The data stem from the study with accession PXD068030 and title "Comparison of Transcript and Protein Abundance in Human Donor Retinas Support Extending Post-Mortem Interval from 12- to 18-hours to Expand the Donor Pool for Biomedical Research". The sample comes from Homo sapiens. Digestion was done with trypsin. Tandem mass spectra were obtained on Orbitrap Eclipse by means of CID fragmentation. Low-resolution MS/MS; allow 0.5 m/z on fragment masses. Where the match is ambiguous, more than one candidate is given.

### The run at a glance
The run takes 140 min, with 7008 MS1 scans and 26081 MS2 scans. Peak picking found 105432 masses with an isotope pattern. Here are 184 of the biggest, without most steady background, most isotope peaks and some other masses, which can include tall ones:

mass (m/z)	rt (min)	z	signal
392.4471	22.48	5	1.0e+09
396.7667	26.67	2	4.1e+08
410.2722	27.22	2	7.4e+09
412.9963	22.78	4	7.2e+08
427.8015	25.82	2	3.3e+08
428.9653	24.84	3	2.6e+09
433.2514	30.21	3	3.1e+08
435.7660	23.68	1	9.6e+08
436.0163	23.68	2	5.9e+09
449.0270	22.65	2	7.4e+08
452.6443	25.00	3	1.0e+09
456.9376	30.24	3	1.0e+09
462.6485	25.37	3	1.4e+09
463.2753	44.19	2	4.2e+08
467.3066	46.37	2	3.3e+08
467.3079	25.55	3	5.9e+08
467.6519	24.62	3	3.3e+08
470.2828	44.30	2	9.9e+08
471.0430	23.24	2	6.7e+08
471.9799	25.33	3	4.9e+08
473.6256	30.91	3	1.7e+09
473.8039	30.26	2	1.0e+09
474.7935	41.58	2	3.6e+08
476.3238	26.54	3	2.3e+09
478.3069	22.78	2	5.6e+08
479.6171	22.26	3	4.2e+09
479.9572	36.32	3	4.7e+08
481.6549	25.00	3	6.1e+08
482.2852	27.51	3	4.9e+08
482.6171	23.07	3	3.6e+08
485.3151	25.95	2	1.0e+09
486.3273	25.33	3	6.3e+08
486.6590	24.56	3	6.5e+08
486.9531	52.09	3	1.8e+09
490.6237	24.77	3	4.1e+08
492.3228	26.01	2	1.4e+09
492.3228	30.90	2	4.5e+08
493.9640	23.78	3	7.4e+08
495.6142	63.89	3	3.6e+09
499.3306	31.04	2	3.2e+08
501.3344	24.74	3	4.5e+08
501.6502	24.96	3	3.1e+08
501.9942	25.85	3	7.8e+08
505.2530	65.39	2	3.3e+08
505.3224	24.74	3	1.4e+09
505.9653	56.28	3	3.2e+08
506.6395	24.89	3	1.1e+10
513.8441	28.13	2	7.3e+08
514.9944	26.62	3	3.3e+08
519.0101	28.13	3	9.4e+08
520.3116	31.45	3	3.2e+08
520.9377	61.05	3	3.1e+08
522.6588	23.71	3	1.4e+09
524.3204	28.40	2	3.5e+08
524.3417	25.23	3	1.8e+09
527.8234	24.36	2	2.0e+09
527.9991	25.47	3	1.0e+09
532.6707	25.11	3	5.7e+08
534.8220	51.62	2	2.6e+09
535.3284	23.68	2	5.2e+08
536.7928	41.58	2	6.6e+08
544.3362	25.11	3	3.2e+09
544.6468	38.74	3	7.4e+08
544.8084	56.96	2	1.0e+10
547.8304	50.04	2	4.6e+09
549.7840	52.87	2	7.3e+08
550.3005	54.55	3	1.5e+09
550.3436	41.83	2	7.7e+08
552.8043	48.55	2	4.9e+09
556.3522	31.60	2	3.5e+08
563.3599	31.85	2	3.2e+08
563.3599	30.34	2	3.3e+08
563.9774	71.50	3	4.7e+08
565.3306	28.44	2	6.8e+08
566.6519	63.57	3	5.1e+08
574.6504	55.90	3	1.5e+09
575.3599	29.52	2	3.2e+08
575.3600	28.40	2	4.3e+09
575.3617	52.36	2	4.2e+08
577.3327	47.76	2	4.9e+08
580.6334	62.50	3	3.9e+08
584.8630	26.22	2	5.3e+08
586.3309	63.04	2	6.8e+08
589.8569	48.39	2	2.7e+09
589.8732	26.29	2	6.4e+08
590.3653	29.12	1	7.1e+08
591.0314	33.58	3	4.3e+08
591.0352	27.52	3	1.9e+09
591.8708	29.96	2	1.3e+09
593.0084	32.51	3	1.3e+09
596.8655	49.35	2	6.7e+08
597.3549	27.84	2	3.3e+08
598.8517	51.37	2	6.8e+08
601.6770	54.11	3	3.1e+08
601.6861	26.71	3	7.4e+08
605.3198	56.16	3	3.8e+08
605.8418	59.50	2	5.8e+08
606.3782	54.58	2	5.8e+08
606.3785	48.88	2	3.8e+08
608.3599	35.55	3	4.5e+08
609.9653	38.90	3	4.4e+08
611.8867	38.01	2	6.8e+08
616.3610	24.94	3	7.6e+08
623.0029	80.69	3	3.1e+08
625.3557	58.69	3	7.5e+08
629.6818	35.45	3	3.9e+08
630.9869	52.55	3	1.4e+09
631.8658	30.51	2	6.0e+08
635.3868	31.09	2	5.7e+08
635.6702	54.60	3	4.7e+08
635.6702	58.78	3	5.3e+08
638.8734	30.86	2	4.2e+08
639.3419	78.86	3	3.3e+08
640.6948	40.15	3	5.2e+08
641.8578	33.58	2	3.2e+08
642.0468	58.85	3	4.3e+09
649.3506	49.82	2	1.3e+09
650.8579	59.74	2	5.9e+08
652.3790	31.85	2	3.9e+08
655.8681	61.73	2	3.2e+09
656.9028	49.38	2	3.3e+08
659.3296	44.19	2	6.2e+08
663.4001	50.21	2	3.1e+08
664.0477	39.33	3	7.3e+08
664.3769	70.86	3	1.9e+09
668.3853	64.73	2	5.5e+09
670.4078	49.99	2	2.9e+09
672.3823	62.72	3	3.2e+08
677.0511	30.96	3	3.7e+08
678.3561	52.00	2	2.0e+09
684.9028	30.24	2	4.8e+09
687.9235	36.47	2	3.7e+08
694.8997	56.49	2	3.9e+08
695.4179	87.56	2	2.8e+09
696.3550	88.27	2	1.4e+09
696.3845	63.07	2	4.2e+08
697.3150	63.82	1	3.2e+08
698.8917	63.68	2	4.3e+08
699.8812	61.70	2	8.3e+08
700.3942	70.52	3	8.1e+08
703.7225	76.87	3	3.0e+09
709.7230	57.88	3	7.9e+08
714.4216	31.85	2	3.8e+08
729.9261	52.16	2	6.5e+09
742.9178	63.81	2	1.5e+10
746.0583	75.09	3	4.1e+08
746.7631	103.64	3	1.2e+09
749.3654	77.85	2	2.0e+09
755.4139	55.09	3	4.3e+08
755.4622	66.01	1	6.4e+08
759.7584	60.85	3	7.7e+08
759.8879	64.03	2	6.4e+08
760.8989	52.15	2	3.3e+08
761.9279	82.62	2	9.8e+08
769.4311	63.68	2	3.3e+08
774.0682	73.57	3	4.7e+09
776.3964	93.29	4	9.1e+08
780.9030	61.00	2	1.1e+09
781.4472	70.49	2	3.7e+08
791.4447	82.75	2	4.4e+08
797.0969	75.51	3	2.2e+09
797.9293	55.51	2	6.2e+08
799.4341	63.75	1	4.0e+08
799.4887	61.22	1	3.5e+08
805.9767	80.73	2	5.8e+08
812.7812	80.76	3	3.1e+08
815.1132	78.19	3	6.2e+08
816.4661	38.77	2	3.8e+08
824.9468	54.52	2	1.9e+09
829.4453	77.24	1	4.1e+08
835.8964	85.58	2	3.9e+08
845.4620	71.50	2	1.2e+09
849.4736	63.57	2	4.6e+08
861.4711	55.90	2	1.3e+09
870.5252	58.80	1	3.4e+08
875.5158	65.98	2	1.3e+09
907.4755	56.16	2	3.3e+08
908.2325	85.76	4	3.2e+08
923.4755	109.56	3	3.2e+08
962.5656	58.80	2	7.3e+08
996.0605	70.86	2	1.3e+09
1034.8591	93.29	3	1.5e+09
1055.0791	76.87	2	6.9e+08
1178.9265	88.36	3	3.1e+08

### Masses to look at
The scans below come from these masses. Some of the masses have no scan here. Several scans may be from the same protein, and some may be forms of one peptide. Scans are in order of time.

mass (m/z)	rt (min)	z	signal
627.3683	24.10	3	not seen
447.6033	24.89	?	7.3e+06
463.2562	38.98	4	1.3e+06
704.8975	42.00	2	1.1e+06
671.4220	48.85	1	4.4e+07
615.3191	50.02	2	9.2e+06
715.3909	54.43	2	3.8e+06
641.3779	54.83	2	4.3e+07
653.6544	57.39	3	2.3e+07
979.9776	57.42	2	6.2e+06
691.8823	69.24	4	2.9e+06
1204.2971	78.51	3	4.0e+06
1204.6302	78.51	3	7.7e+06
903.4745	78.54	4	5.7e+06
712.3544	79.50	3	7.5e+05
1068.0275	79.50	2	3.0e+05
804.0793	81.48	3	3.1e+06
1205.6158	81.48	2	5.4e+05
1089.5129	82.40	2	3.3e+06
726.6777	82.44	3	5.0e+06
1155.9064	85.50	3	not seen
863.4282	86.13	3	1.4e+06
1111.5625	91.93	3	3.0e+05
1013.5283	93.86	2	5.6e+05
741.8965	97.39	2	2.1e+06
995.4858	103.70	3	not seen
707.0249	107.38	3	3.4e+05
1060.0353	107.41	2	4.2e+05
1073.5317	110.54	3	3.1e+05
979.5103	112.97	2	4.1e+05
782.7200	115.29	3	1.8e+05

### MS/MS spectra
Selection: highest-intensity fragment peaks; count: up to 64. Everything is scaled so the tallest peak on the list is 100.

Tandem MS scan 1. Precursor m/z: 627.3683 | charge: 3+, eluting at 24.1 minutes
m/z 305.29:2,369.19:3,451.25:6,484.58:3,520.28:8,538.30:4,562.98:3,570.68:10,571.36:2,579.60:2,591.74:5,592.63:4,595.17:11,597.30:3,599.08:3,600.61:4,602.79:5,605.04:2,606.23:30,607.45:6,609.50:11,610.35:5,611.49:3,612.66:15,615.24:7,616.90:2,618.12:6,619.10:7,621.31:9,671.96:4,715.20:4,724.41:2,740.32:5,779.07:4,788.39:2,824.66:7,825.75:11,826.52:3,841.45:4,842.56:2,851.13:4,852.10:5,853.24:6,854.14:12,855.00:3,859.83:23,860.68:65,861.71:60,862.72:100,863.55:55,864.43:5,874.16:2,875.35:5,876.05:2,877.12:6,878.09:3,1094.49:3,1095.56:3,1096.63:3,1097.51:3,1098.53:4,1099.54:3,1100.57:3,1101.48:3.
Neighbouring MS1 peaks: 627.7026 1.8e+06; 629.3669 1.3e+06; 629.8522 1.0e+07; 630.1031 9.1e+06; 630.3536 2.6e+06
Interpretation: [TMTpro]-K[TMTpro]GSSATDSSK[TMTpro] - 65%
From: PWWP domain-containing protein 2A (PWWP2A, Q96N64), if the peptide is right
Peak identities: y1 +K[TMTpro] (451.25) | y2 +S (538.30) | y4 +DS (740.32) | y5 +T (841.45) | b6++ (570.68) | b8++ +DS (671.96) | b5++ or y2-H2O (520.28) | prec-H2O+++ (621.31) | y5 M+1 (842.56)

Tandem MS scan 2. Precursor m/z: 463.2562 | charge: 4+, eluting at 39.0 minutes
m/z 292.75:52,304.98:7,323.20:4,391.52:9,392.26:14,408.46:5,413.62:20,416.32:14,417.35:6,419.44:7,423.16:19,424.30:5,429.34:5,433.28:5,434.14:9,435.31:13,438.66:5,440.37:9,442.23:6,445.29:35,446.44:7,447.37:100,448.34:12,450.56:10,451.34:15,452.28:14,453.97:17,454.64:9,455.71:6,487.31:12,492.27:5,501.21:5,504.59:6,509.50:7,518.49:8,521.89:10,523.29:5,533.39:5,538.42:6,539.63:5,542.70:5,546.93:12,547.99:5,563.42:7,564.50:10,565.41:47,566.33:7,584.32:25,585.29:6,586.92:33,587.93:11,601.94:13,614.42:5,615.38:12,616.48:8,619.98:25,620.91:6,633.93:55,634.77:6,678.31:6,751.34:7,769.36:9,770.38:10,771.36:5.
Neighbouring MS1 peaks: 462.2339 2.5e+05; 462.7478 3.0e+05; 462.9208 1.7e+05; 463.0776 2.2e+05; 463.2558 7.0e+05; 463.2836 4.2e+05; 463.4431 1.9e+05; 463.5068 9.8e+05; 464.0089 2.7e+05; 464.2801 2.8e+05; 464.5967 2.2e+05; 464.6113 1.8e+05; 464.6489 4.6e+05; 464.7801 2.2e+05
Interpretation: [TMTpro]-M[Oxidation]LLHEGQHPAQLR - 99%
From: Pyrroline-5-carboxylate reductase 3 (PYCR3, Q53H96)
Peak identities: y3 +QLR (416.32) | y4 +A (487.31) | y5 +P (584.32) | y5++ (292.75) | y8++ +GQH (453.97) | y9++ +E (518.49) | y10++ +H (586.92) | b8++ (633.93) | b2 or b7++ (565.41) | y5 M+1 (585.29)

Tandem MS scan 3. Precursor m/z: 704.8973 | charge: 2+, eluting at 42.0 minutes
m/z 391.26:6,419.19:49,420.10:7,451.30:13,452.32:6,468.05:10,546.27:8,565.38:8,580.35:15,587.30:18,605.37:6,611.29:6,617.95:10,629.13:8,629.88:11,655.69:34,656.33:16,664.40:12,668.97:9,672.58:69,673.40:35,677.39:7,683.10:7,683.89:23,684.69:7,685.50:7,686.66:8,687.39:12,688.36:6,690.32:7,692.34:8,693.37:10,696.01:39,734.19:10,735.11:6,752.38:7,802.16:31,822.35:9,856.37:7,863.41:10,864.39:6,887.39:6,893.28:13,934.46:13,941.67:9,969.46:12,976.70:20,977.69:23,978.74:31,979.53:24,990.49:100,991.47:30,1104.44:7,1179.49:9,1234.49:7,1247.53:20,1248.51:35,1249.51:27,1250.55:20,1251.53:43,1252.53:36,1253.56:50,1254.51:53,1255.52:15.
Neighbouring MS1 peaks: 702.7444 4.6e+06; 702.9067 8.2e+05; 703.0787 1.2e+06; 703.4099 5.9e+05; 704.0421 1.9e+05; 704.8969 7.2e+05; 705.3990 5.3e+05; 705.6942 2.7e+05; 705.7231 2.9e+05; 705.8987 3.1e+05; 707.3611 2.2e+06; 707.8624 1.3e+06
Interpretation: [TMTpro]-NPALYASNVR - 99%
From: Lysophosphatidylcholine acyltransferase 1 (LPCAT1, Q8NF37)
Peak identities: y5 (546.27) | y7 +LY (822.35) | y8 +A (893.28) | y9 +P (990.49) | b1 +[TMTpro]-N (419.19) | b3 +PA (587.30) | b5 +LY (863.41) | b6 +A (934.46) | b9 +SNV (1234.49) | y6-NH3 (692.34) | a1 (391.26) | prec-H2O++ (696.01) | b1 M+1 (420.10) | b5 M+1 (864.39) | y9 M+1 (991.47)

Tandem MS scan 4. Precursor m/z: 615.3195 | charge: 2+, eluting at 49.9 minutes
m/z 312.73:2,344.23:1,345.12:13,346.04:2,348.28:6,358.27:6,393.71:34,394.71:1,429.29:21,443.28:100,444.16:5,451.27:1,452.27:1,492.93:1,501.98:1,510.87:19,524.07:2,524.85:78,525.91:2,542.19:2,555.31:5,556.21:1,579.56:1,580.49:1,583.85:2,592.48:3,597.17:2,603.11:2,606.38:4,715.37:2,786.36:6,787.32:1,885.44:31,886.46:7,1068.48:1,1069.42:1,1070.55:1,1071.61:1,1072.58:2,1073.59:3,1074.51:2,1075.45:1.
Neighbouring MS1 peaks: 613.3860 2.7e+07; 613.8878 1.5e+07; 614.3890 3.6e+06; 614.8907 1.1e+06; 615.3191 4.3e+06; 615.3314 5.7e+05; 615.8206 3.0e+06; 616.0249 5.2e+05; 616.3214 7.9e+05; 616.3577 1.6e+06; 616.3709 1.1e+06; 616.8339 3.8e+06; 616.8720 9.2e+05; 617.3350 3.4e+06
Interpretation: [TMTpro]-HLC[Carbamidomethyl]AVYY - 98%
From: Phenylalanine--tRNA ligase beta subunit (FARSB, Q9NSD9)
Peak identities: y2 +YY (345.12) | y3 +V (444.16) | b2 +[TMTpro]-HL (555.31) | b3 +C[Carbamidomethyl] (715.37) | b4 +A (786.36) | b4++ (393.71) | b5 +V (885.44) | b5++ (443.28) | b6++ +Y (524.85) | prec-H2O++ (606.38) | b2 M+1 (556.21) | b4 M+1 (787.32) | b5 M+1 (886.46)

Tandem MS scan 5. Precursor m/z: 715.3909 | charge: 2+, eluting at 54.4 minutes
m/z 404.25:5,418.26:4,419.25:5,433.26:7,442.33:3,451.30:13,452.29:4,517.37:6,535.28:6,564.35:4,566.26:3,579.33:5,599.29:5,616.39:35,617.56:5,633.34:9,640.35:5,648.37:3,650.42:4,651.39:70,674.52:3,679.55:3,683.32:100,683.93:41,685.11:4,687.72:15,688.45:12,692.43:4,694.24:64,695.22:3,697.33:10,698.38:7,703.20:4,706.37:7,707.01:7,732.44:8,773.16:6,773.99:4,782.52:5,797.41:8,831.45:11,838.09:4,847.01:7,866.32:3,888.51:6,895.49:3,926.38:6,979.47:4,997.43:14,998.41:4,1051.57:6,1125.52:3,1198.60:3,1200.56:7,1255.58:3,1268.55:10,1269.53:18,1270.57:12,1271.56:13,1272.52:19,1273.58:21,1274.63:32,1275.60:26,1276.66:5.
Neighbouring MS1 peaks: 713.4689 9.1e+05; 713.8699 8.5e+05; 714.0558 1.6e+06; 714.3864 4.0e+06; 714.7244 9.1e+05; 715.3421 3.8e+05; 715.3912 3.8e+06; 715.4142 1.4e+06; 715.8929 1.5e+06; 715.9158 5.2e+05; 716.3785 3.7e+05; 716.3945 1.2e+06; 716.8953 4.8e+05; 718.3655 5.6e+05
Interpretation: [TMTpro]-QAEVVGYFGR - 90%
From: WD repeat-containing protein 35 (WDR35, Q9P2L0)
Peak identities: y5 (599.29) | y7 +VV (797.41) | y8 +E (926.38) | y9 +A (997.43) | b1 +[TMTpro]-Q (433.26) | b3 +AE (633.34) | b4 +V (732.44) | b5 +V (831.45) | b6 +G (888.51) | b7 +Y (1051.57) | b8 +F (1198.60) | b9 +G (1255.58) | y9-H2O (979.47) | b3-NH3 (616.39) | prec-H2O++ (706.37) | b3-NH3 M+1 (617.56) | y9 M+1 (998.41)

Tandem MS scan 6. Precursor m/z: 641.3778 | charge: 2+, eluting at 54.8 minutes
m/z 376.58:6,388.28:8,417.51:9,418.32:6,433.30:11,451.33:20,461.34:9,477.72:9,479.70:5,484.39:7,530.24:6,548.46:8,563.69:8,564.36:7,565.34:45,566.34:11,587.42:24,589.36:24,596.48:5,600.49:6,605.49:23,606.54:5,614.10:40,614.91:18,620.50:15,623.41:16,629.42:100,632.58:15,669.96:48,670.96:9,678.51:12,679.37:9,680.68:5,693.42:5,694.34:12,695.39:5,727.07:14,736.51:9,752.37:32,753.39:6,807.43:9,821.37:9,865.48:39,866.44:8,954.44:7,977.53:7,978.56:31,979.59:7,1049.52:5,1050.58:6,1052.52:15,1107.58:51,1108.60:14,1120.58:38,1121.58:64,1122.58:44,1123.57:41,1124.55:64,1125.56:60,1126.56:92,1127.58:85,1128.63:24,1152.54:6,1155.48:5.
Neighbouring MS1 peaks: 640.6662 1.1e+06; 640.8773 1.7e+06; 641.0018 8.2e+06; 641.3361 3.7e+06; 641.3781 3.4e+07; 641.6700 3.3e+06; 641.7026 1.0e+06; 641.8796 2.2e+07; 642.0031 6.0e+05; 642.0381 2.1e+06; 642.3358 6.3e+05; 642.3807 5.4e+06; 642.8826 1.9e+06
Interpretation: [TMTpro]-GVQYLIER - 90%
From: IQ motif and SEC7 domain-containing protein 1 (IQSEC1, Q6DN90)
Peak identities: y4 (530.24) | y5 +Y (693.42) | y6 +Q (821.37) | b2 +[TMTpro]-GV (461.34) | b3 +Q (589.36) | b4 +Y (752.37) | b5 +L (865.48) | b6 +I (978.56) | b7 +E (1107.58) | a2 (433.30) | prec-H2O++ (632.58) | b4 M+1 (753.39) | b5 M+1 (866.44) | b6 M+1 (979.59) | b7 M+1 (1108.60)

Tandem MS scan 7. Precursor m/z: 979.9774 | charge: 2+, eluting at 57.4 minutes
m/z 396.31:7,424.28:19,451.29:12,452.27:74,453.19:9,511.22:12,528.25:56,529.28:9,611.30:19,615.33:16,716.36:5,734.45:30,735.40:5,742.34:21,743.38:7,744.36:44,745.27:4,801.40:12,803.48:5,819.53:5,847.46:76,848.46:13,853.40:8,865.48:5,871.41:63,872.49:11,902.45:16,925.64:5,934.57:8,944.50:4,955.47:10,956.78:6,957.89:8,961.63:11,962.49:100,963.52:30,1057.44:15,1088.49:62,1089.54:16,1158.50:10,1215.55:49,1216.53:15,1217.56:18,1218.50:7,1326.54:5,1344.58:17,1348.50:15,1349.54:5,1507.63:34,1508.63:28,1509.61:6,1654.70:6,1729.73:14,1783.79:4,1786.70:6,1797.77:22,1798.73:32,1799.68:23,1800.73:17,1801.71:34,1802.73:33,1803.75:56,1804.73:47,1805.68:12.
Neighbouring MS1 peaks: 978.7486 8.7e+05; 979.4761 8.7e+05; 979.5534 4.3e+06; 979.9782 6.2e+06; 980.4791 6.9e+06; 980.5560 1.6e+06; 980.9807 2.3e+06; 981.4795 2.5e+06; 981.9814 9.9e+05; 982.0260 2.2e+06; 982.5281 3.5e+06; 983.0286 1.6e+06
Interpretation: [TMTpro]-FYEGTADEMC[Carbamidomethyl]K[TMTpro] - 99%
From: Hydroxyacylglutathione hydrolase, mitochondrial (HAGH, Q16775)
Peak identities: y1 +K[TMTpro] (451.29) | y2 +C[Carbamidomethyl] (611.30) | y3 +M (742.34) | y4 +E (871.41) | y6 +AD (1057.44) | y7 +T (1158.50) | y8 +G (1215.55) | y9 +E (1344.58) | y10 +Y (1507.63) | b1 +[TMTpro]-F (452.27) | b2 +Y (615.33) | b3 +E (744.36) | b4 +G (801.40) | b5 +T (902.45) | b7 +AD (1088.49) | b8 +E (1217.56) | b9 +M (1348.50) | b10 +C[Carbamidomethyl] (1508.63) | y4-H2O (853.40) | y9-H2O (1326.54) | b6-H2O (955.47) | a1 (424.28) | a3 (716.36) | b1 M+1 (453.19) | y3 M+1 (743.38) | b3 M+1 (745.27) | y4 M+1 (872.49) | b7 M+1 (1089.54) | y8 M+1 (1216.53) | b8 M+1 (1218.50) | b9 M+1 (1349.54) | b10 M+1 (1509.61)

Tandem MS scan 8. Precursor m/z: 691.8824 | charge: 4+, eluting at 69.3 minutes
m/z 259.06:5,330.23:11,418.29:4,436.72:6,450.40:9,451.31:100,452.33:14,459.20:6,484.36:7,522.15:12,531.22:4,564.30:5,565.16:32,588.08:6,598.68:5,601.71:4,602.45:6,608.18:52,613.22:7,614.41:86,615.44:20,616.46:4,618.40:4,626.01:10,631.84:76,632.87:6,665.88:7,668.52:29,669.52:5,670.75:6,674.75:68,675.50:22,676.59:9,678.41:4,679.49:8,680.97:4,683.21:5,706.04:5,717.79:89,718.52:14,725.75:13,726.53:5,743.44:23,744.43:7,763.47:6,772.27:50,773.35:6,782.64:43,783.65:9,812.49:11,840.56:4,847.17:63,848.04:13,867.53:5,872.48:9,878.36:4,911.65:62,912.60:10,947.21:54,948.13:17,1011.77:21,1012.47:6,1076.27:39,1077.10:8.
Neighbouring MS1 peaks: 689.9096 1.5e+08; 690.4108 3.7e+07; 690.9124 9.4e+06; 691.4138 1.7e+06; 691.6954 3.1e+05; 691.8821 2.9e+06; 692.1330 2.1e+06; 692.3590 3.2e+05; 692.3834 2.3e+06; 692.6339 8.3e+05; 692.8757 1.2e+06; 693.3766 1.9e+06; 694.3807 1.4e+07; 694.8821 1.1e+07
Interpretation: [TMTpro]-ILENEK[TMTpro]DLEEAEEYK[TMTpro] - 99%
From: Tubulin-specific chaperone A (TBCA, O75347)
Peak identities: y1 +K[TMTpro] (451.31) | y2 +Y (614.41) | y3 +E (743.44) | y4 +E (872.48) | y4++ (436.72) | b1 +[TMTpro]-I (418.29) | b6++ (668.52) | b7++ +D (725.75) | b8++ +L (782.64) | b9++ +E (847.17) | b10++ +E (911.65) | b11++ +A (947.21) | b12++ +E (1011.77) | b13++ +E (1076.27) | y1 M+1 (452.33) | y2 M+1 (615.44) | y3 M+1 (744.43)

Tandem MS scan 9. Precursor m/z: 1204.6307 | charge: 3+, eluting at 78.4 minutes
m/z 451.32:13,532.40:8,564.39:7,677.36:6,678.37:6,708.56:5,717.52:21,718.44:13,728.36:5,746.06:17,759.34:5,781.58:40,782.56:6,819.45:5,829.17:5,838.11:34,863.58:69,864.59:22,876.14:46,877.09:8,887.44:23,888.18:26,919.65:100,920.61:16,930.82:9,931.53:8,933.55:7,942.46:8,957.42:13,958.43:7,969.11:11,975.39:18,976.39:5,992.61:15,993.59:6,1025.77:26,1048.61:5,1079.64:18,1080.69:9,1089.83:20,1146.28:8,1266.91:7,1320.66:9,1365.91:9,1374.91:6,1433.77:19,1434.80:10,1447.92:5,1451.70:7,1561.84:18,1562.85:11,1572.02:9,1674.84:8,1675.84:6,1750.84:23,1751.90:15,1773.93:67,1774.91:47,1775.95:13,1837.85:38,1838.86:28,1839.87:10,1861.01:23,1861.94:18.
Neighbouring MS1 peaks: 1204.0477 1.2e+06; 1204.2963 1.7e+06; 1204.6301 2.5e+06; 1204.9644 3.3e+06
Interpretation: [TMTpro]-QVSVTNDGSQLGALVSPEC[Carbamidomethyl]GDLSEPTTLK[TMTpro] selected as M+1 - 99%
From: IQ motif and SEC7 domain-containing protein 1 (IQSEC1, Q6DN90)
Peak identities: y1 +K[TMTpro] (451.32) | y2 +L (564.39) | y5 +PTT (863.58) | y6 +E (992.61) | y7 +S (1079.64) | y13 (1750.84) | y13++ (876.14) | y14 +S (1837.85) | y14++ (919.65) | y15++ +V (969.11) | y16++ +L (1025.77) | y18++ +GA (1089.83) | y19++ +L (1146.28) | b2 +[TMTpro]-QV (532.40) | b5 +SVT (819.45) | b6 +N (933.55) | b7 +D (1048.61) | b10 +GSQ (1320.66) | b11 +L (1433.77) | b11++ (717.52) | b12++ +G (746.06) | b13 +A (1561.84) | b13++ (781.58) | b14 +L (1674.84) | b14++ (838.11) | b15 +V (1773.93) | b15++ (887.44) | b16 +S (1861.01) | b16++ (930.82) | b22++ (1266.91) | b24++ +SE (1374.91) | b14-H2O++ (829.17) | b24-H2O++ (1365.91) | b28-H2O++ (1572.02) | y5 M+1 (864.59) | y6 M+1 (993.59) | y7 M+1 (1080.69) | b11 M+1 (1434.80) | b13 M+1 (1562.85) | b14 M+1 (1675.84) | y13 M+1 (1751.90) | b15 M+1 (1774.91) | y14 M+1 (1838.86) | b16 M+1 (1861.94)

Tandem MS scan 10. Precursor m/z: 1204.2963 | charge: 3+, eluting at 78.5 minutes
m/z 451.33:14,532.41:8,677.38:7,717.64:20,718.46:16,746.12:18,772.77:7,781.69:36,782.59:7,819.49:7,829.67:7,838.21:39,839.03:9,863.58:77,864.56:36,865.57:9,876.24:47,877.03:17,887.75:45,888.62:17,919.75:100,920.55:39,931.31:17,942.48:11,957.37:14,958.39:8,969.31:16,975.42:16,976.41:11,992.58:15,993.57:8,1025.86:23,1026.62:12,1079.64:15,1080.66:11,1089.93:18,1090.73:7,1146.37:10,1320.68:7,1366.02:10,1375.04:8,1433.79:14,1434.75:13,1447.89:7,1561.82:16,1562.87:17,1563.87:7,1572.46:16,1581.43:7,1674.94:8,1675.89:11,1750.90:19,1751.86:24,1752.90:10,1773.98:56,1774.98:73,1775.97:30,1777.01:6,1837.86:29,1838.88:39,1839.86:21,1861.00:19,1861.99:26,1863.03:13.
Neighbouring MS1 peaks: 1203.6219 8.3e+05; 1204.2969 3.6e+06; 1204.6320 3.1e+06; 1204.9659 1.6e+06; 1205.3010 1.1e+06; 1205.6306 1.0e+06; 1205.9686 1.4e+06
Interpretation: [TMTpro]-QVSVTNDGSQLGALVSPEC[Carbamidomethyl]GDLSEPTTLK[TMTpro] - 90%
From: IQ motif and SEC7 domain-containing protein 1 (IQSEC1, Q6DN90)
Peak identities: y1 +K[TMTpro] (451.33) | y5 (863.58) | y6 +E (992.58) | y7 +S (1079.64) | y13 (1750.90) | y13++ (876.24) | y14 +S (1837.86) | y14++ (919.75) | y15++ +V (969.31) | y16++ +L (1025.86) | y18++ +GA (1089.93) | y19++ +L (1146.37) | b2 +[TMTpro]-QV (532.41) | b5 +SVT (819.49) | b10 (1320.68) | b11 +L (1433.79) | b11++ (717.64) | b12++ +G (746.12) | b13 +A (1561.82) | b13++ (781.69) | b14 +L (1674.94) | b14++ (838.21) | b15 +V (1773.98) | b15++ (887.75) | b16 +S (1861.00) | b16++ (931.31) | b24++ (1375.04) | y5 M+1 (864.56) | y6 M+1 (993.57) | y7 M+1 (1080.66) | b11 M+1 (1434.75) | b13 M+1 (1562.87) | y13 M+1 (1751.86) | b15 M+1 (1774.98) | y14 M+1 (1838.88) | b16 M+1 (1861.99)

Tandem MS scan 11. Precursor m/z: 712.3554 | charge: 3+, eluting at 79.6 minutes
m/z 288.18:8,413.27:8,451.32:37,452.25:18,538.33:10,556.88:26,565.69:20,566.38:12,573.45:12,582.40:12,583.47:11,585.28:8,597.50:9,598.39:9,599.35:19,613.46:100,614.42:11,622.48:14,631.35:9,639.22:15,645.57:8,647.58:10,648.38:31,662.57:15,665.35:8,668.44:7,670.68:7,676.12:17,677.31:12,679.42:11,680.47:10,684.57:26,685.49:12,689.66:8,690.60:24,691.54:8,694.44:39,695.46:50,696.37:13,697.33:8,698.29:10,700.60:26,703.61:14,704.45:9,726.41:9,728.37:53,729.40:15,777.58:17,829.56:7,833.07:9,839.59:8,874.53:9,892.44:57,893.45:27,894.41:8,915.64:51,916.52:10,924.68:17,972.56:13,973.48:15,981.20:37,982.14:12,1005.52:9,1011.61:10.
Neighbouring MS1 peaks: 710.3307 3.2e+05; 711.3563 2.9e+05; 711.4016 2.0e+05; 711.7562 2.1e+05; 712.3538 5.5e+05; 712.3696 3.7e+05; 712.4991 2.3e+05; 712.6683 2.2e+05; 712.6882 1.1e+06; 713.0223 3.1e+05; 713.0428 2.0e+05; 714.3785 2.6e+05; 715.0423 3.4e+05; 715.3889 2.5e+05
Interpretation: [TMTpro]-M[Oxidation]FEPFGTIDEC[Carbamidomethyl]TVLR - 99%
From: CUGBP Elav-like family member 3 (CELF3, Q5SZQ8)
Peak identities: y2 +LR (288.18) | y5 +C[Carbamidomethyl]TV (648.38) | y7 +DE (892.44) | y8 +I (1005.52) | y10++ +GT (582.40) | b2 +[TMTpro]-M[Oxidation]F (599.35) | b3 +E (728.37) | b4++ +P (413.27) | b5 +F (972.56) | b8++ +GTI (622.48) | b13++ (924.68) | b14++ +L (981.20) | y5-NH3 (631.35) | y12-H2O++ (695.46) | b7-H2O++ (556.88) | b8-H2O++ (613.46) | b13-H2O++ (915.64) | b3 M+1 (729.40) | y7 M+1 (893.45)

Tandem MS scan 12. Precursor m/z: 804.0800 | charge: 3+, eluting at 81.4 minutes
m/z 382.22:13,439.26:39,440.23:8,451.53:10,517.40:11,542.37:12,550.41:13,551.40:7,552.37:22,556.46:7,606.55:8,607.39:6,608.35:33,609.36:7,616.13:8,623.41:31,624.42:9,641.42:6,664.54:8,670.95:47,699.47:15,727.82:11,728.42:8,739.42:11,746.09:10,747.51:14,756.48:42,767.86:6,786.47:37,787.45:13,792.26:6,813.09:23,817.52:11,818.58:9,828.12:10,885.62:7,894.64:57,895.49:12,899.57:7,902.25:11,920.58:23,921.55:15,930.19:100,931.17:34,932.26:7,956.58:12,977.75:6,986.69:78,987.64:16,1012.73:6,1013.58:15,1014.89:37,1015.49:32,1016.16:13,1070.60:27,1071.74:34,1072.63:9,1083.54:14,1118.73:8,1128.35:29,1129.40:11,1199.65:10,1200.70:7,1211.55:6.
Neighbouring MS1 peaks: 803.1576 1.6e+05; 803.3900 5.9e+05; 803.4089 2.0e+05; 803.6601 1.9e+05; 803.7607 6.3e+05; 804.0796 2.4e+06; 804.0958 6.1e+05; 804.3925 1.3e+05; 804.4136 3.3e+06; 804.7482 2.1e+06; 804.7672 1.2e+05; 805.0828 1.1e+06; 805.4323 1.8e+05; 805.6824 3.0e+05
Interpretation: [TMTpro]-DTSPGSAYQEGGGLYALGLIH - 99%
From: 26S proteasome non-ATPase regulatory subunit 1 (PSMD1, Q99460)
Peak identities: y3 +LIH (382.22) | y4 +G (439.26) | y5 +L (552.37) | y6 +A (623.41) | y7 +Y (786.47) | y8 +L (899.57) | y9 +G (956.58) | y10 +G (1013.58) | y11 +G (1070.60) | y12 +E (1199.65) | y13++ +Q (664.54) | y14++ +Y (746.09) | y18++ (902.25) | b3 +[TMTpro]-DTS (608.35) | b7 (920.58) | b8 +Y (1083.54) | b9 +Q (1211.55) | b10++ +E (670.95) | b11++ +G (699.47) | b12++ +G (727.82) | b13++ +G (756.48) | b14++ +L (813.09) | b15++ +Y (894.64) | b16++ +A (930.19) | b17++ +L (986.69) | b18++ +G (1014.89) | b19++ +L (1071.74) | b20++ +I (1128.35) | b13-H2O++ (747.51) | b15-H2O++ (885.62) | y4 M+1 (440.23) | b3 M+1 (609.36) | y6 M+1 (624.42) | y7 M+1 (787.45) | b7 M+1 (921.55) | y12 M+1 (1200.70)

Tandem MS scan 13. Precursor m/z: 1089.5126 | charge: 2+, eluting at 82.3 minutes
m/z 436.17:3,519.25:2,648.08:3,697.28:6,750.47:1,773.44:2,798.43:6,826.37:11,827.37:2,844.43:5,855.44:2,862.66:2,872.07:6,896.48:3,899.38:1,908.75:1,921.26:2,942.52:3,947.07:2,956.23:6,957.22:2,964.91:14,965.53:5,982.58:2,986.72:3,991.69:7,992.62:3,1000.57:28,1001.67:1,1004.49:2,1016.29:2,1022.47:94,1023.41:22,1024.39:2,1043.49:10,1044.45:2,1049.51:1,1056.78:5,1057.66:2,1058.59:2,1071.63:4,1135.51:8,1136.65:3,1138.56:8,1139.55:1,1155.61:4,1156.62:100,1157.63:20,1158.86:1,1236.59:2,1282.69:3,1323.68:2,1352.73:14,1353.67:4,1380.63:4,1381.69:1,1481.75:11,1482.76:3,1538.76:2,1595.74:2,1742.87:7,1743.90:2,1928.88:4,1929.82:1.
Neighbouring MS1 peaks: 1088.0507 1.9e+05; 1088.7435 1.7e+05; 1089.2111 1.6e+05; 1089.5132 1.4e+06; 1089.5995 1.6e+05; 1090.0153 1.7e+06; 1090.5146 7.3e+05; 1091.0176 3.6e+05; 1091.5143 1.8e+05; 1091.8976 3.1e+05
Interpretation: [TMTpro]-SGM[Oxidation]TTGSTLPVEGGFWAC[Carbamidomethyl] - 99%
From: L-xylulose reductase (DCXR, Q7Z4W1)
Peak identities: y3 +WAC[Carbamidomethyl] (436.17) | y7 (826.37) | y9 +PV (1022.47) | y10 +L (1135.51) | y11 +T (1236.59) | y13 +GS (1380.63) | b5 (798.43) | b6 +G (855.44) | b7 +S (942.52) | b8 +T (1043.49) | b9 +L (1156.62) | b11 +PV (1352.73) | b13 +EG (1538.76) | b15 +GF (1742.87) | b16 +W (1928.88) | y9-H2O (1004.49) | b9-H2O (1138.56) | b12 or y14 (1481.75) | y9 M+1 (1023.41) | b8 M+1 (1044.45) | y10 M+1 (1136.65) | b9 M+1 (1157.63) | b11 M+1 (1353.67) | y13 M+1 (1381.69) | b15 M+1 (1743.90) | b16 M+1 (1929.82)

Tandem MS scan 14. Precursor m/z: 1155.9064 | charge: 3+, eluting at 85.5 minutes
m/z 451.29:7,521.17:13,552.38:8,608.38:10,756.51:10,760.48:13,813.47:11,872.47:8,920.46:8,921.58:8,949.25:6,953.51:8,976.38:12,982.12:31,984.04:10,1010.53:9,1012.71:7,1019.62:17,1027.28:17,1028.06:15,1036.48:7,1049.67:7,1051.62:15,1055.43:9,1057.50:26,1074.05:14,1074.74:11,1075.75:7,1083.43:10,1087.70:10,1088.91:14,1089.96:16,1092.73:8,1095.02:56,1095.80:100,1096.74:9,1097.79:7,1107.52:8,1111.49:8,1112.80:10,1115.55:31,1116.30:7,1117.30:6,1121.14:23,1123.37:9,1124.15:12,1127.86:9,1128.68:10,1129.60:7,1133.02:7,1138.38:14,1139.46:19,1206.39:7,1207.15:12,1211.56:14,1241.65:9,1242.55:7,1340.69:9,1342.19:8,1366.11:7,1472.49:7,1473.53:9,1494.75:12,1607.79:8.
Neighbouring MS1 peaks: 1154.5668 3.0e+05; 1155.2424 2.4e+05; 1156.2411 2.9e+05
Against scan 12, the neutral mass is about 1055.48 Da heavier. The peaks in common include that scan's b3, b7, b8 and b13++. Shifted by that mass: that scan's y4 to 1494.75 (y14 here).
Interpretation: [TMTpro]-DTSPGSAYQEGGGLYALGLIHANHGGDIIDY - 90%
From: 26S proteasome non-ATPase regulatory subunit 1 (PSMD1, Q99460)
Peak identities: y14 (1494.75) | y28+++ (953.51) | y29++ +S (1473.53) | b2 +[TMTpro]-DT (521.17) | b3 +S (608.38) | b7 (920.46) | b8 +Y (1083.43) | b10 +QE (1340.69) | b13++ +GGG (756.51) | b27++ (1472.49) | b27+++ (982.12) | b28+++ +I (1019.62) | b30+++ +ID (1095.80) | y10-NH3 or b29+++ (1057.50) | y22++ or b20++ (1127.86) | y11 or b9 (1211.56)

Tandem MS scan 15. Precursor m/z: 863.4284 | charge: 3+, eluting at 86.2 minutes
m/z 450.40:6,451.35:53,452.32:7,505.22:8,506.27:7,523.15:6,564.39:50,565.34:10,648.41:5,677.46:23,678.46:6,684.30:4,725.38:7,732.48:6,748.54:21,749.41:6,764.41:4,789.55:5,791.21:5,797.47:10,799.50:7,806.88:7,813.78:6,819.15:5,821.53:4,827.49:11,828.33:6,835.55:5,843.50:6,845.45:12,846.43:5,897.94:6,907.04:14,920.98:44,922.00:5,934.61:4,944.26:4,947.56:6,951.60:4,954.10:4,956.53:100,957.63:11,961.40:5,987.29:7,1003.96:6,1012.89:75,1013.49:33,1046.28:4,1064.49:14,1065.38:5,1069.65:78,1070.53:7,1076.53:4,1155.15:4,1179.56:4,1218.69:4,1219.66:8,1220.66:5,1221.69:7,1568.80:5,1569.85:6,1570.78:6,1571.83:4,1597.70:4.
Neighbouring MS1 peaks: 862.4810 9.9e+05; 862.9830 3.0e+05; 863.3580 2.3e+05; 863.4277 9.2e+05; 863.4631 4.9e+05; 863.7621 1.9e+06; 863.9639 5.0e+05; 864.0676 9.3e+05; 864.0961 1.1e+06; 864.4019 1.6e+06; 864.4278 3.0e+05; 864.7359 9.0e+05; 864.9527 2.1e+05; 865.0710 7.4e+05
Interpretation: [TMTpro]-MEC[Carbamidomethyl]PEIDC[Carbamidomethyl]EEGWALLK[TMTpro] - 99%
From: Antiviral innate immune response effector IFIT1 (IFIT1, P09914)
Peak identities: y1 +K[TMTpro] (451.35) | y2 +L (564.39) | y3 +L (677.46) | y4 +A (748.54) | y5 +W (934.61) | b3 +[TMTpro]-MEC[Carbamidomethyl] (725.38) | b6 +PEI (1064.49) | b7 +D (1179.56) | b10 +C[Carbamidomethyl]EE (1597.70) | b10++ (799.50) | b12++ +GW (920.98) | b13++ +A (956.53) | b15++ +LL (1069.65) | b14++ or y14++ (1012.89) | y1 M+1 (452.32) | y3 M+1 (678.46) | y4 M+1 (749.41) | b6 M+1 (1065.38)

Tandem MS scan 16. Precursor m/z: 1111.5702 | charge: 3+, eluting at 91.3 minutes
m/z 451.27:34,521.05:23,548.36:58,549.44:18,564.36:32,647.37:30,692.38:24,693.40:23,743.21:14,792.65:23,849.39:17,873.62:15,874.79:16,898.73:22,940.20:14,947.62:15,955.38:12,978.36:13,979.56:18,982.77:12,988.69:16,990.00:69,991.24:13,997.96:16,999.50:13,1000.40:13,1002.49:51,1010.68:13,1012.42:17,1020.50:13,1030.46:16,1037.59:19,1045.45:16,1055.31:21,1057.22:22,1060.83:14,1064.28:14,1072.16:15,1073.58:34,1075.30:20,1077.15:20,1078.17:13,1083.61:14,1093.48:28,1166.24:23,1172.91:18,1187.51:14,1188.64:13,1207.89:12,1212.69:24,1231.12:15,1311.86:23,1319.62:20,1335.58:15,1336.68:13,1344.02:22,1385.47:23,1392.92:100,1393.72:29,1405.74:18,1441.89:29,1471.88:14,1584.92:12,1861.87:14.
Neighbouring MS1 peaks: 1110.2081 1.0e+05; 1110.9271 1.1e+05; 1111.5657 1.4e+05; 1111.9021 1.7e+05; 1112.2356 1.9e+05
Interpretation: [TMTpro]-NLDPEEPIQTSGYIC[Carbamidomethyl]NFEDLEIK[TMTpro] - 99%
From: WD repeat-containing protein 35 (WDR35, Q9P2L0)
Peak identities: y1 +K[TMTpro] (451.27) | y2 +I (564.36) | y3 +E (693.40) | y9 (1471.88) | y10 +I (1584.92) | y17++ (1166.24) | y20++ +PEE (1344.02) | b3 +[TMTpro]-NLD (647.37) | b6 +PEE (1002.49) | b8 +PI (1212.69) | b14 (1861.87) | b21++ (1385.47) | y11++ or b13++ (874.79) | b20-H2O++ or y8 (1311.86) | b22++ or b10 (1441.89)

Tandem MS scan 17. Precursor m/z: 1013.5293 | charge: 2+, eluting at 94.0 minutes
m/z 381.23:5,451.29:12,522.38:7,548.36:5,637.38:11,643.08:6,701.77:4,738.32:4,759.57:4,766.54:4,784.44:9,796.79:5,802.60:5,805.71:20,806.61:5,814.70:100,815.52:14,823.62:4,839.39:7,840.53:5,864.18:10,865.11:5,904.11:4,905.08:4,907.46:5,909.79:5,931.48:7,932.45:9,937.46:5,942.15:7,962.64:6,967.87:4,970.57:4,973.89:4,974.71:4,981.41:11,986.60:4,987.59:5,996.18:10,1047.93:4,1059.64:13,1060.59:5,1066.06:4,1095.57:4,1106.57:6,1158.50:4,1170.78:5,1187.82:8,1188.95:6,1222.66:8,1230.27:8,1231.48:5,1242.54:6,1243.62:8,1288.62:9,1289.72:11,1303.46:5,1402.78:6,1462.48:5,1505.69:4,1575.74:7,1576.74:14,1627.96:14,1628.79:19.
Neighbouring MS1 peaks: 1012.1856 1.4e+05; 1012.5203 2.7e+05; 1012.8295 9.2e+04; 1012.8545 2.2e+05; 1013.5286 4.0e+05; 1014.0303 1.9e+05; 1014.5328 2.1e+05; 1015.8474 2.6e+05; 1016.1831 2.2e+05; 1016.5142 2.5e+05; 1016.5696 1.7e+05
Interpretation: no reliable match

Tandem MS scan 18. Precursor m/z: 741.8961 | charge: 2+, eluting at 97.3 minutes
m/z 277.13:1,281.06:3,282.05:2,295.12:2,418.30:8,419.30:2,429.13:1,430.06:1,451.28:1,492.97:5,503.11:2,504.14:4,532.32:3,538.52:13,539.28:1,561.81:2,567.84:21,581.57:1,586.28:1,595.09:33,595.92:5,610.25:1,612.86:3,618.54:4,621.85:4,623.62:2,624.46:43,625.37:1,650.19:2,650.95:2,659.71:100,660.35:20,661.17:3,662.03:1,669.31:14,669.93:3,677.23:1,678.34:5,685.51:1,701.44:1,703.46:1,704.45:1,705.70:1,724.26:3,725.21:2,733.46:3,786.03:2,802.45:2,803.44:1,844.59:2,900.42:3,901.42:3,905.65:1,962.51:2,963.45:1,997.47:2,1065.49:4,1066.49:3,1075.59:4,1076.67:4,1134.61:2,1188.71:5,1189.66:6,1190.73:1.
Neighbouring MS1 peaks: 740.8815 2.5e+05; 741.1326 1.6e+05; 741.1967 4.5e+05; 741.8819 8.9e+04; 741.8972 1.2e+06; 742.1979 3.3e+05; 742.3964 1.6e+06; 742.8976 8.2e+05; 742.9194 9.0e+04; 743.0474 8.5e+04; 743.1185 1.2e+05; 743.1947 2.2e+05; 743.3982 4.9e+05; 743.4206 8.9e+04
Interpretation: [TMTpro]-LPADTC[Carbamidomethyl]LLEF - 90%
From: Lysophosphatidylcholine acyltransferase 1 (LPCAT1, Q8NF37)
Peak identities: y9 (1065.49) | b1 +[TMTpro]-L (418.30) | b7 (1075.59) | b8 +L (1188.71) | b1 M+1 (419.30)

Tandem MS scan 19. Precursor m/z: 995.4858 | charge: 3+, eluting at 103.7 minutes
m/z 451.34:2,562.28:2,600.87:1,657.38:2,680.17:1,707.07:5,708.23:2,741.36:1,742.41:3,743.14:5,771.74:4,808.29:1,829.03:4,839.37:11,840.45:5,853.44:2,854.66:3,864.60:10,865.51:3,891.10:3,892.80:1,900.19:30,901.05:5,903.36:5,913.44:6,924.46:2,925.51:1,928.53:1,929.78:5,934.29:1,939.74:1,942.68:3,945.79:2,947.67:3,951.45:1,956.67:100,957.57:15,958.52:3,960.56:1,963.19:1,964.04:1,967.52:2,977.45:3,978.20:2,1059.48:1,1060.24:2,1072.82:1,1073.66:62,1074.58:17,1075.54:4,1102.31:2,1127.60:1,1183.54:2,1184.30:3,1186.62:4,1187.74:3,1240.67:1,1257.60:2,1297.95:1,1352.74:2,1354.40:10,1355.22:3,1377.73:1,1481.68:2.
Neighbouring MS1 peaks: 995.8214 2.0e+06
Interpretation: [TMTpro]-ADIIHAC[Carbamidomethyl]DIVEDAAIAYGYNNIQM - 99%
From: Phenylalanine--tRNA ligase beta subunit (FARSB, Q9NSD9)
Peak identities: y7 (839.37) | y10 +IAY (1186.62) | b5 (854.66) | b9++ (657.38) | b10++ +V (707.07) | b11++ +E (771.74) | b12++ +D (829.03) | b13++ +A (864.60) | b14++ +A (900.19) | b15++ +I (956.67) | b18++ +AYG (1102.31) | b22++ (1354.40) | b14-H2O++ (891.10) | b15-H2O++ (947.67) | y9 or b17++ (1073.66) | y7 M+1 (840.45) | y10 M+1 (1187.74)

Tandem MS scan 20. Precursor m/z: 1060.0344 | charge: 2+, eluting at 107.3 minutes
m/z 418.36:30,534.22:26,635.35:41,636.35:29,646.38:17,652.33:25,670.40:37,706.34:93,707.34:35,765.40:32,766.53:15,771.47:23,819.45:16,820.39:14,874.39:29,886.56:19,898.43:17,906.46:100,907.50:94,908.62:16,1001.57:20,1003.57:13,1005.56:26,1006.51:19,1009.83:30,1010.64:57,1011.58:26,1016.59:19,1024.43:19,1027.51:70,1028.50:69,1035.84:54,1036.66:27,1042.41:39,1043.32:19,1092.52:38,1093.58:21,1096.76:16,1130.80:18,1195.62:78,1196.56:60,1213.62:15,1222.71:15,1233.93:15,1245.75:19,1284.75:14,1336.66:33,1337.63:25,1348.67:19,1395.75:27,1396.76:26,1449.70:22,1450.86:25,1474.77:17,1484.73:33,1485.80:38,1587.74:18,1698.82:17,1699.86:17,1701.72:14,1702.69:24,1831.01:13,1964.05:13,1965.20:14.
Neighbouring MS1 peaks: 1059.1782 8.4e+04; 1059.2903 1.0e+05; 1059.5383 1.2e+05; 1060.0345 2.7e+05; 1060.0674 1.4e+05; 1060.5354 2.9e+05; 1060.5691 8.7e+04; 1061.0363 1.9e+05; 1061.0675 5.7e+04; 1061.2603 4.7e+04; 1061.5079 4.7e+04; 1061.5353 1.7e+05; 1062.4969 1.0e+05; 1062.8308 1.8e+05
Interpretation: [TMTpro]-LC[Trioxidation]TLDESVSLATMIDR - 90%
From: NIF3-like protein 1 (NIF3L1, Q9GZT8)
Peak identities: y4 (534.22) | y5 +T (635.35) | y6 +A (706.34) | y7 +L (819.45) | y8 +S (906.46) | y9 +V (1005.56) | y10 +S (1092.52) | y12 +DE (1336.66) | y13 +L (1449.70) | y15 +C[Trioxidation]T (1701.72) | b1 +[TMTpro]-L (418.36) | b3 +C[Trioxidation]T (670.40) | b5 +LD (898.43) | b6 +E (1027.51) | b8 +SV (1213.62) | b11 +SLA (1484.73) | b3-H2O (652.33) | b4-H2O (765.40) | b8-H2O (1195.62) | b10-H2O (1395.75) | b13-H2O (1698.82) | y6 M+1 (707.34) | b4-H2O M+1 (766.53) | y9 M+1 (1006.51) | y10 M+1 (1093.58) | b8-H2O M+1 (1196.56) | y12 M+1 (1337.63) | b10-H2O M+1 (1396.76) | b11 M+1 (1485.80) | b13-H2O M+1 (1699.86)

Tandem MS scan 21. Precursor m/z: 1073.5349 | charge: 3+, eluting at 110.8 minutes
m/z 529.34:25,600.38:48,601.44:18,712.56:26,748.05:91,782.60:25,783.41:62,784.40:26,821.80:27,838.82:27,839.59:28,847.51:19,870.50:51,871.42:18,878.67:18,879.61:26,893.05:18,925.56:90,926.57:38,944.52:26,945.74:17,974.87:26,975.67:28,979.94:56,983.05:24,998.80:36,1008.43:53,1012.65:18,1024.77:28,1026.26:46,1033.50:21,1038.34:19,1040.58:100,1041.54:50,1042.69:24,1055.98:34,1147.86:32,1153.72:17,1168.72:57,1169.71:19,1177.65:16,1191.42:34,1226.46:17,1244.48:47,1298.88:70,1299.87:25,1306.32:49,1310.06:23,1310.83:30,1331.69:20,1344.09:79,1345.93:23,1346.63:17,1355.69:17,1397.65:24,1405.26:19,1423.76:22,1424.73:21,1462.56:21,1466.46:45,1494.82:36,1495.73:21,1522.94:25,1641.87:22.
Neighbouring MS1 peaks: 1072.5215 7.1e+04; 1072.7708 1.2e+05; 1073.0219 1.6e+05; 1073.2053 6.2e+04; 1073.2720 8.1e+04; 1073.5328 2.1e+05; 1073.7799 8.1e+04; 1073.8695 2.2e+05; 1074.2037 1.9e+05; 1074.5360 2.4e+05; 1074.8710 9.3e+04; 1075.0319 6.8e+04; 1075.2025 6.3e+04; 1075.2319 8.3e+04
Interpretation: [TMTpro]-SDYISPLDDLAFDMYQDPEVAQIIR - 99%
From: Centrosomal protein of 104 kDa (CEP104, O60308)
Peak identities: y4 (529.34) | y5 +A (600.38) | y8 +PEV (925.56) | y9 +D (1040.58) | y10 +Q (1168.72) | y11 +Y (1331.69) | y17++ (1012.65) | b4 (783.41) | b5 +S (870.50) | b10 (1423.76) | b10++ (712.56) | b11 +A (1494.82) | b12 +F (1641.87) | b14++ +DM (944.52) | b15++ +Y (1026.26) | b17++ +QD (1147.86) | b20++ +PEV (1310.06) | b21++ +A (1345.93) | b23++ +QI (1466.46) | b24++ +I (1522.94) | y24-H2O++ (1405.26) | b8-H2O (1177.65) | y5 M+1 (601.44) | b4 M+1 (784.40) | b5 M+1 (871.42) | y8 M+1 (926.57) | y9 M+1 (1041.54) | y10 M+1 (1169.71) | b10 M+1 (1424.73) | b11 M+1 (1495.73)

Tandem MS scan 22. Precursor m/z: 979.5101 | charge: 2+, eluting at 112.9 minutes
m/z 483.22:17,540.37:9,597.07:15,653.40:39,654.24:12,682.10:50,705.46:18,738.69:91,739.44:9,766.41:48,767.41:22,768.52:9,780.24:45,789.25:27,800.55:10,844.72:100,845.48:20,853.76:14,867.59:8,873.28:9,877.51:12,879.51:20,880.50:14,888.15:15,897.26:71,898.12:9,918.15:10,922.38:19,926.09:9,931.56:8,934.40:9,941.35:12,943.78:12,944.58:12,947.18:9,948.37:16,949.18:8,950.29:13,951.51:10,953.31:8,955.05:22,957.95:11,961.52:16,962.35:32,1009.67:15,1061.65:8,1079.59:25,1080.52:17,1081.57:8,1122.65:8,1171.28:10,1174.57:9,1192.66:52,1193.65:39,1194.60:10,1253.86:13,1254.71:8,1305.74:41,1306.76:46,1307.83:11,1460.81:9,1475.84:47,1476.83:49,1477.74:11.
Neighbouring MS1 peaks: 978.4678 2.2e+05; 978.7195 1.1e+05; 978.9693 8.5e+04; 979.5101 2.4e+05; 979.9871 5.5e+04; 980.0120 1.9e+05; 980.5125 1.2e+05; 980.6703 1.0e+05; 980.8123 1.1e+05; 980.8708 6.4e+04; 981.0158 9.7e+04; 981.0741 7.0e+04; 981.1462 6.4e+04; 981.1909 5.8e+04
Interpretation: [TMTpro]-EGTIGDMAILGITESF - 90%
From: T-complex protein 1 subunit beta (CCT2, P78371)
Peak identities: y4 (483.22) | y6 +GI (653.40) | y7 +L (766.41) | y8 +I (879.51) | y10 +MA (1081.57) | b4 (705.46) | b6 +GD (877.51) | b8 +MA (1079.59) | b9 +I (1192.66) | b10 +L (1305.74) | b12 +GI (1475.84) | b8-H2O (1061.65) | b9-H2O (1174.57) | y6 M+1 (654.24) | y7 M+1 (767.41) | y8 M+1 (880.50) | b8 M+1 (1080.52) | b9 M+1 (1193.65) | b12 M+1 (1476.83)

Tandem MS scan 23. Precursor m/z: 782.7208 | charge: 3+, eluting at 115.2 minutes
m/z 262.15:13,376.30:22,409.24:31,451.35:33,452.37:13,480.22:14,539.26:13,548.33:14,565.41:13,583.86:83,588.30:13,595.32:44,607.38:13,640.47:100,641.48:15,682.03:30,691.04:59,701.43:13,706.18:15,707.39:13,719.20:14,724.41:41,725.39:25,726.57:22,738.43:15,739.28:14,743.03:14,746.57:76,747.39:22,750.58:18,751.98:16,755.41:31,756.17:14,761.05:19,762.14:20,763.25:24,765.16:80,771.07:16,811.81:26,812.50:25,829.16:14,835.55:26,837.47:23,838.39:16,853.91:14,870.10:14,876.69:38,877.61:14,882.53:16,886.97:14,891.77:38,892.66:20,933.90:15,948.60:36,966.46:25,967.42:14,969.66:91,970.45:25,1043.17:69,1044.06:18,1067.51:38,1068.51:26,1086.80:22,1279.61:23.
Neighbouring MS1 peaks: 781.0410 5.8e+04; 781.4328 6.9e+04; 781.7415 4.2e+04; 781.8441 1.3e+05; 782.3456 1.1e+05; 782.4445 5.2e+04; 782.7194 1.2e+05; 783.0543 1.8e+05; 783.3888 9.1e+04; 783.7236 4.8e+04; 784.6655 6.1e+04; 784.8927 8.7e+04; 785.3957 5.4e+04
Interpretation: [TMTpro]-APSSDFADAITELEDAFSR - 99%
From: IQ motif and SEC7 domain-containing protein 1 (IQSEC1, Q6DN90)
Peak identities: y2 +SR (262.15) | y3 +F (409.24) | y4 +A (480.22) | y5 +D (595.32) | y6 +E (724.41) | y7 +L (837.47) | y8 +E (966.46) | y9 +T (1067.51) | b1 +[TMTpro]-A (376.30) | b9++ (583.86) | b10 +I (1279.61) | b10++ (640.47) | b11++ +T (691.04) | b12++ +E (755.41) | b14++ +LE (876.69) | b15++ +D (933.90) | b16++ +A (969.66) | b17++ +F (1043.17) | b18++ +S (1086.80) | b11-H2O++ (682.03) | b12-H2O++ (746.57) | y6 M+1 (725.39) | y7 M+1 (838.39) | y8 M+1 (967.42) | y9 M+1 (1068.51)

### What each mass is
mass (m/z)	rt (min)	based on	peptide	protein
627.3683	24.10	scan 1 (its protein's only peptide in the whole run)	[TMTpro]-K[TMTpro]GSSATDSSK[TMTpro] (uncertain)	PWWP2A, if the peptide is right (rests on one peptide)
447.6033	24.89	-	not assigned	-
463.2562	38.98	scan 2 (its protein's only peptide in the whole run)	[TMTpro]-M[Oxidation]LLHEGQHPAQLR	PYCR3 (rests on one peptide)
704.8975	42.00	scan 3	[TMTpro]-NPALYASNVR	LPCAT1
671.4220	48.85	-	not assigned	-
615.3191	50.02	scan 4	[TMTpro]-HLC[Carbamidomethyl]AVYY	FARSB
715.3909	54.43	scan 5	[TMTpro]-QAEVVGYFGR	WDR35
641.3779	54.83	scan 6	[TMTpro]-GVQYLIER	IQSEC1
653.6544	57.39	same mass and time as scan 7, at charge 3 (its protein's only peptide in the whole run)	[TMTpro]-FYEGTADEMC[Carbamidomethyl]K[TMTpro]	HAGH (rests on one peptide)
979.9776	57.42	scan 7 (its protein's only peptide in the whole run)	[TMTpro]-FYEGTADEMC[Carbamidomethyl]K[TMTpro]	HAGH (rests on one peptide)
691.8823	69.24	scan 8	[TMTpro]-ILENEK[TMTpro]DLEEAEEYK[TMTpro]	TBCA
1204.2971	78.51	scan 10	[TMTpro]-QVSVTNDGSQLGALVSPEC[Carbamidomethyl]GDLSEPTTLK[TMTpro]	IQSEC1
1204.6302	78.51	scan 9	[TMTpro]-QVSVTNDGSQLGALVSPEC[Carbamidomethyl]GDLSEPTTLK[TMTpro] selected as M+1	IQSEC1
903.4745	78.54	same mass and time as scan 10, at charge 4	[TMTpro]-QVSVTNDGSQLGALVSPEC[Carbamidomethyl]GDLSEPTTLK[TMTpro]	IQSEC1
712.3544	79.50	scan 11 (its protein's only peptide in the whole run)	[TMTpro]-M[Oxidation]FEPFGTIDEC[Carbamidomethyl]TVLR	CELF3 (rests on one peptide)
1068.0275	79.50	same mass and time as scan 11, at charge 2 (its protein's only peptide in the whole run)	[TMTpro]-M[Oxidation]FEPFGTIDEC[Carbamidomethyl]TVLR	CELF3 (rests on one peptide)
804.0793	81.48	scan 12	[TMTpro]-DTSPGSAYQEGGGLYALGLIH	PSMD1
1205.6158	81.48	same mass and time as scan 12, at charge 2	[TMTpro]-DTSPGSAYQEGGGLYALGLIH	PSMD1
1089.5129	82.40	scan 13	[TMTpro]-SGM[Oxidation]TTGSTLPVEGGFWAC[Carbamidomethyl]	DCXR
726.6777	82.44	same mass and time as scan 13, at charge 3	[TMTpro]-SGM[Oxidation]TTGSTLPVEGGFWAC[Carbamidomethyl]	DCXR
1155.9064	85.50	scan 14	[TMTpro]-DTSPGSAYQEGGGLYALGLIHANHGGDIIDY	PSMD1
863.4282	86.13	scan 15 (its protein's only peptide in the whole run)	[TMTpro]-MEC[Carbamidomethyl]PEIDC[Carbamidomethyl]EEGWALLK[TMTpro]	IFIT1 (rests on one peptide)
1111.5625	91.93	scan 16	[TMTpro]-NLDPEEPIQTSGYIC[Carbamidomethyl]NFEDLEIK[TMTpro]	WDR35
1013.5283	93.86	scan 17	not assigned	-
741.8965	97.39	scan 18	[TMTpro]-LPADTC[Carbamidomethyl]LLEF	LPCAT1
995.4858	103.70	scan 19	[TMTpro]-ADIIHAC[Carbamidomethyl]DIVEDAAIAYGYNNIQM	FARSB
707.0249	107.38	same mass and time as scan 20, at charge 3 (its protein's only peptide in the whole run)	[TMTpro]-LC[Trioxidation]TLDESVSLATMIDR	NIF3L1 (rests on one peptide)
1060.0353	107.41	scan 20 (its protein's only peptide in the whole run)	[TMTpro]-LC[Trioxidation]TLDESVSLATMIDR	NIF3L1 (rests on one peptide)
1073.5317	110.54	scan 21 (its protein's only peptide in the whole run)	[TMTpro]-SDYISPLDDLAFDMYQDPEVAQIIR	CEP104 (rests on one peptide)
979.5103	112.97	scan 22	[TMTpro]-EGTIGDMAILGITESF	CCT2
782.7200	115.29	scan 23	[TMTpro]-APSSDFADAITELEDAFSR	IQSEC1

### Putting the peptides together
- Scans 3 and 18: 2 peptides of Lysophosphatidylcholine acyltransferase 1 (LPCAT1, Q8NF37). These scans cover residues 286-295 and 325-334 of its 534 residues.
- Scans 4 and 19: 2 peptides of Phenylalanine--tRNA ligase beta subunit (FARSB, Q9NSD9). These scans cover residues 356-379 and 496-502 of its 589 residues.
- Scans 5 and 16: 2 peptides of WD repeat-containing protein 35 (WDR35, Q9P2L0). These scans cover residues 622-644 and 744-753 of its 1181 residues.
- Scans 6, 9, 10 and 23: 3 peptides of IQ motif and SEC7 domain-containing protein 1 (IQSEC1, Q6DN90). These scans cover residues 196-224, 227-245 and 542-549 of its 963 residues.
- Scans 12 and 14: 2 peptides of 26S proteasome non-ATPase regulatory subunit 1 (PSMD1, Q99460). These scans cover residues 430-460 of its 953 residues.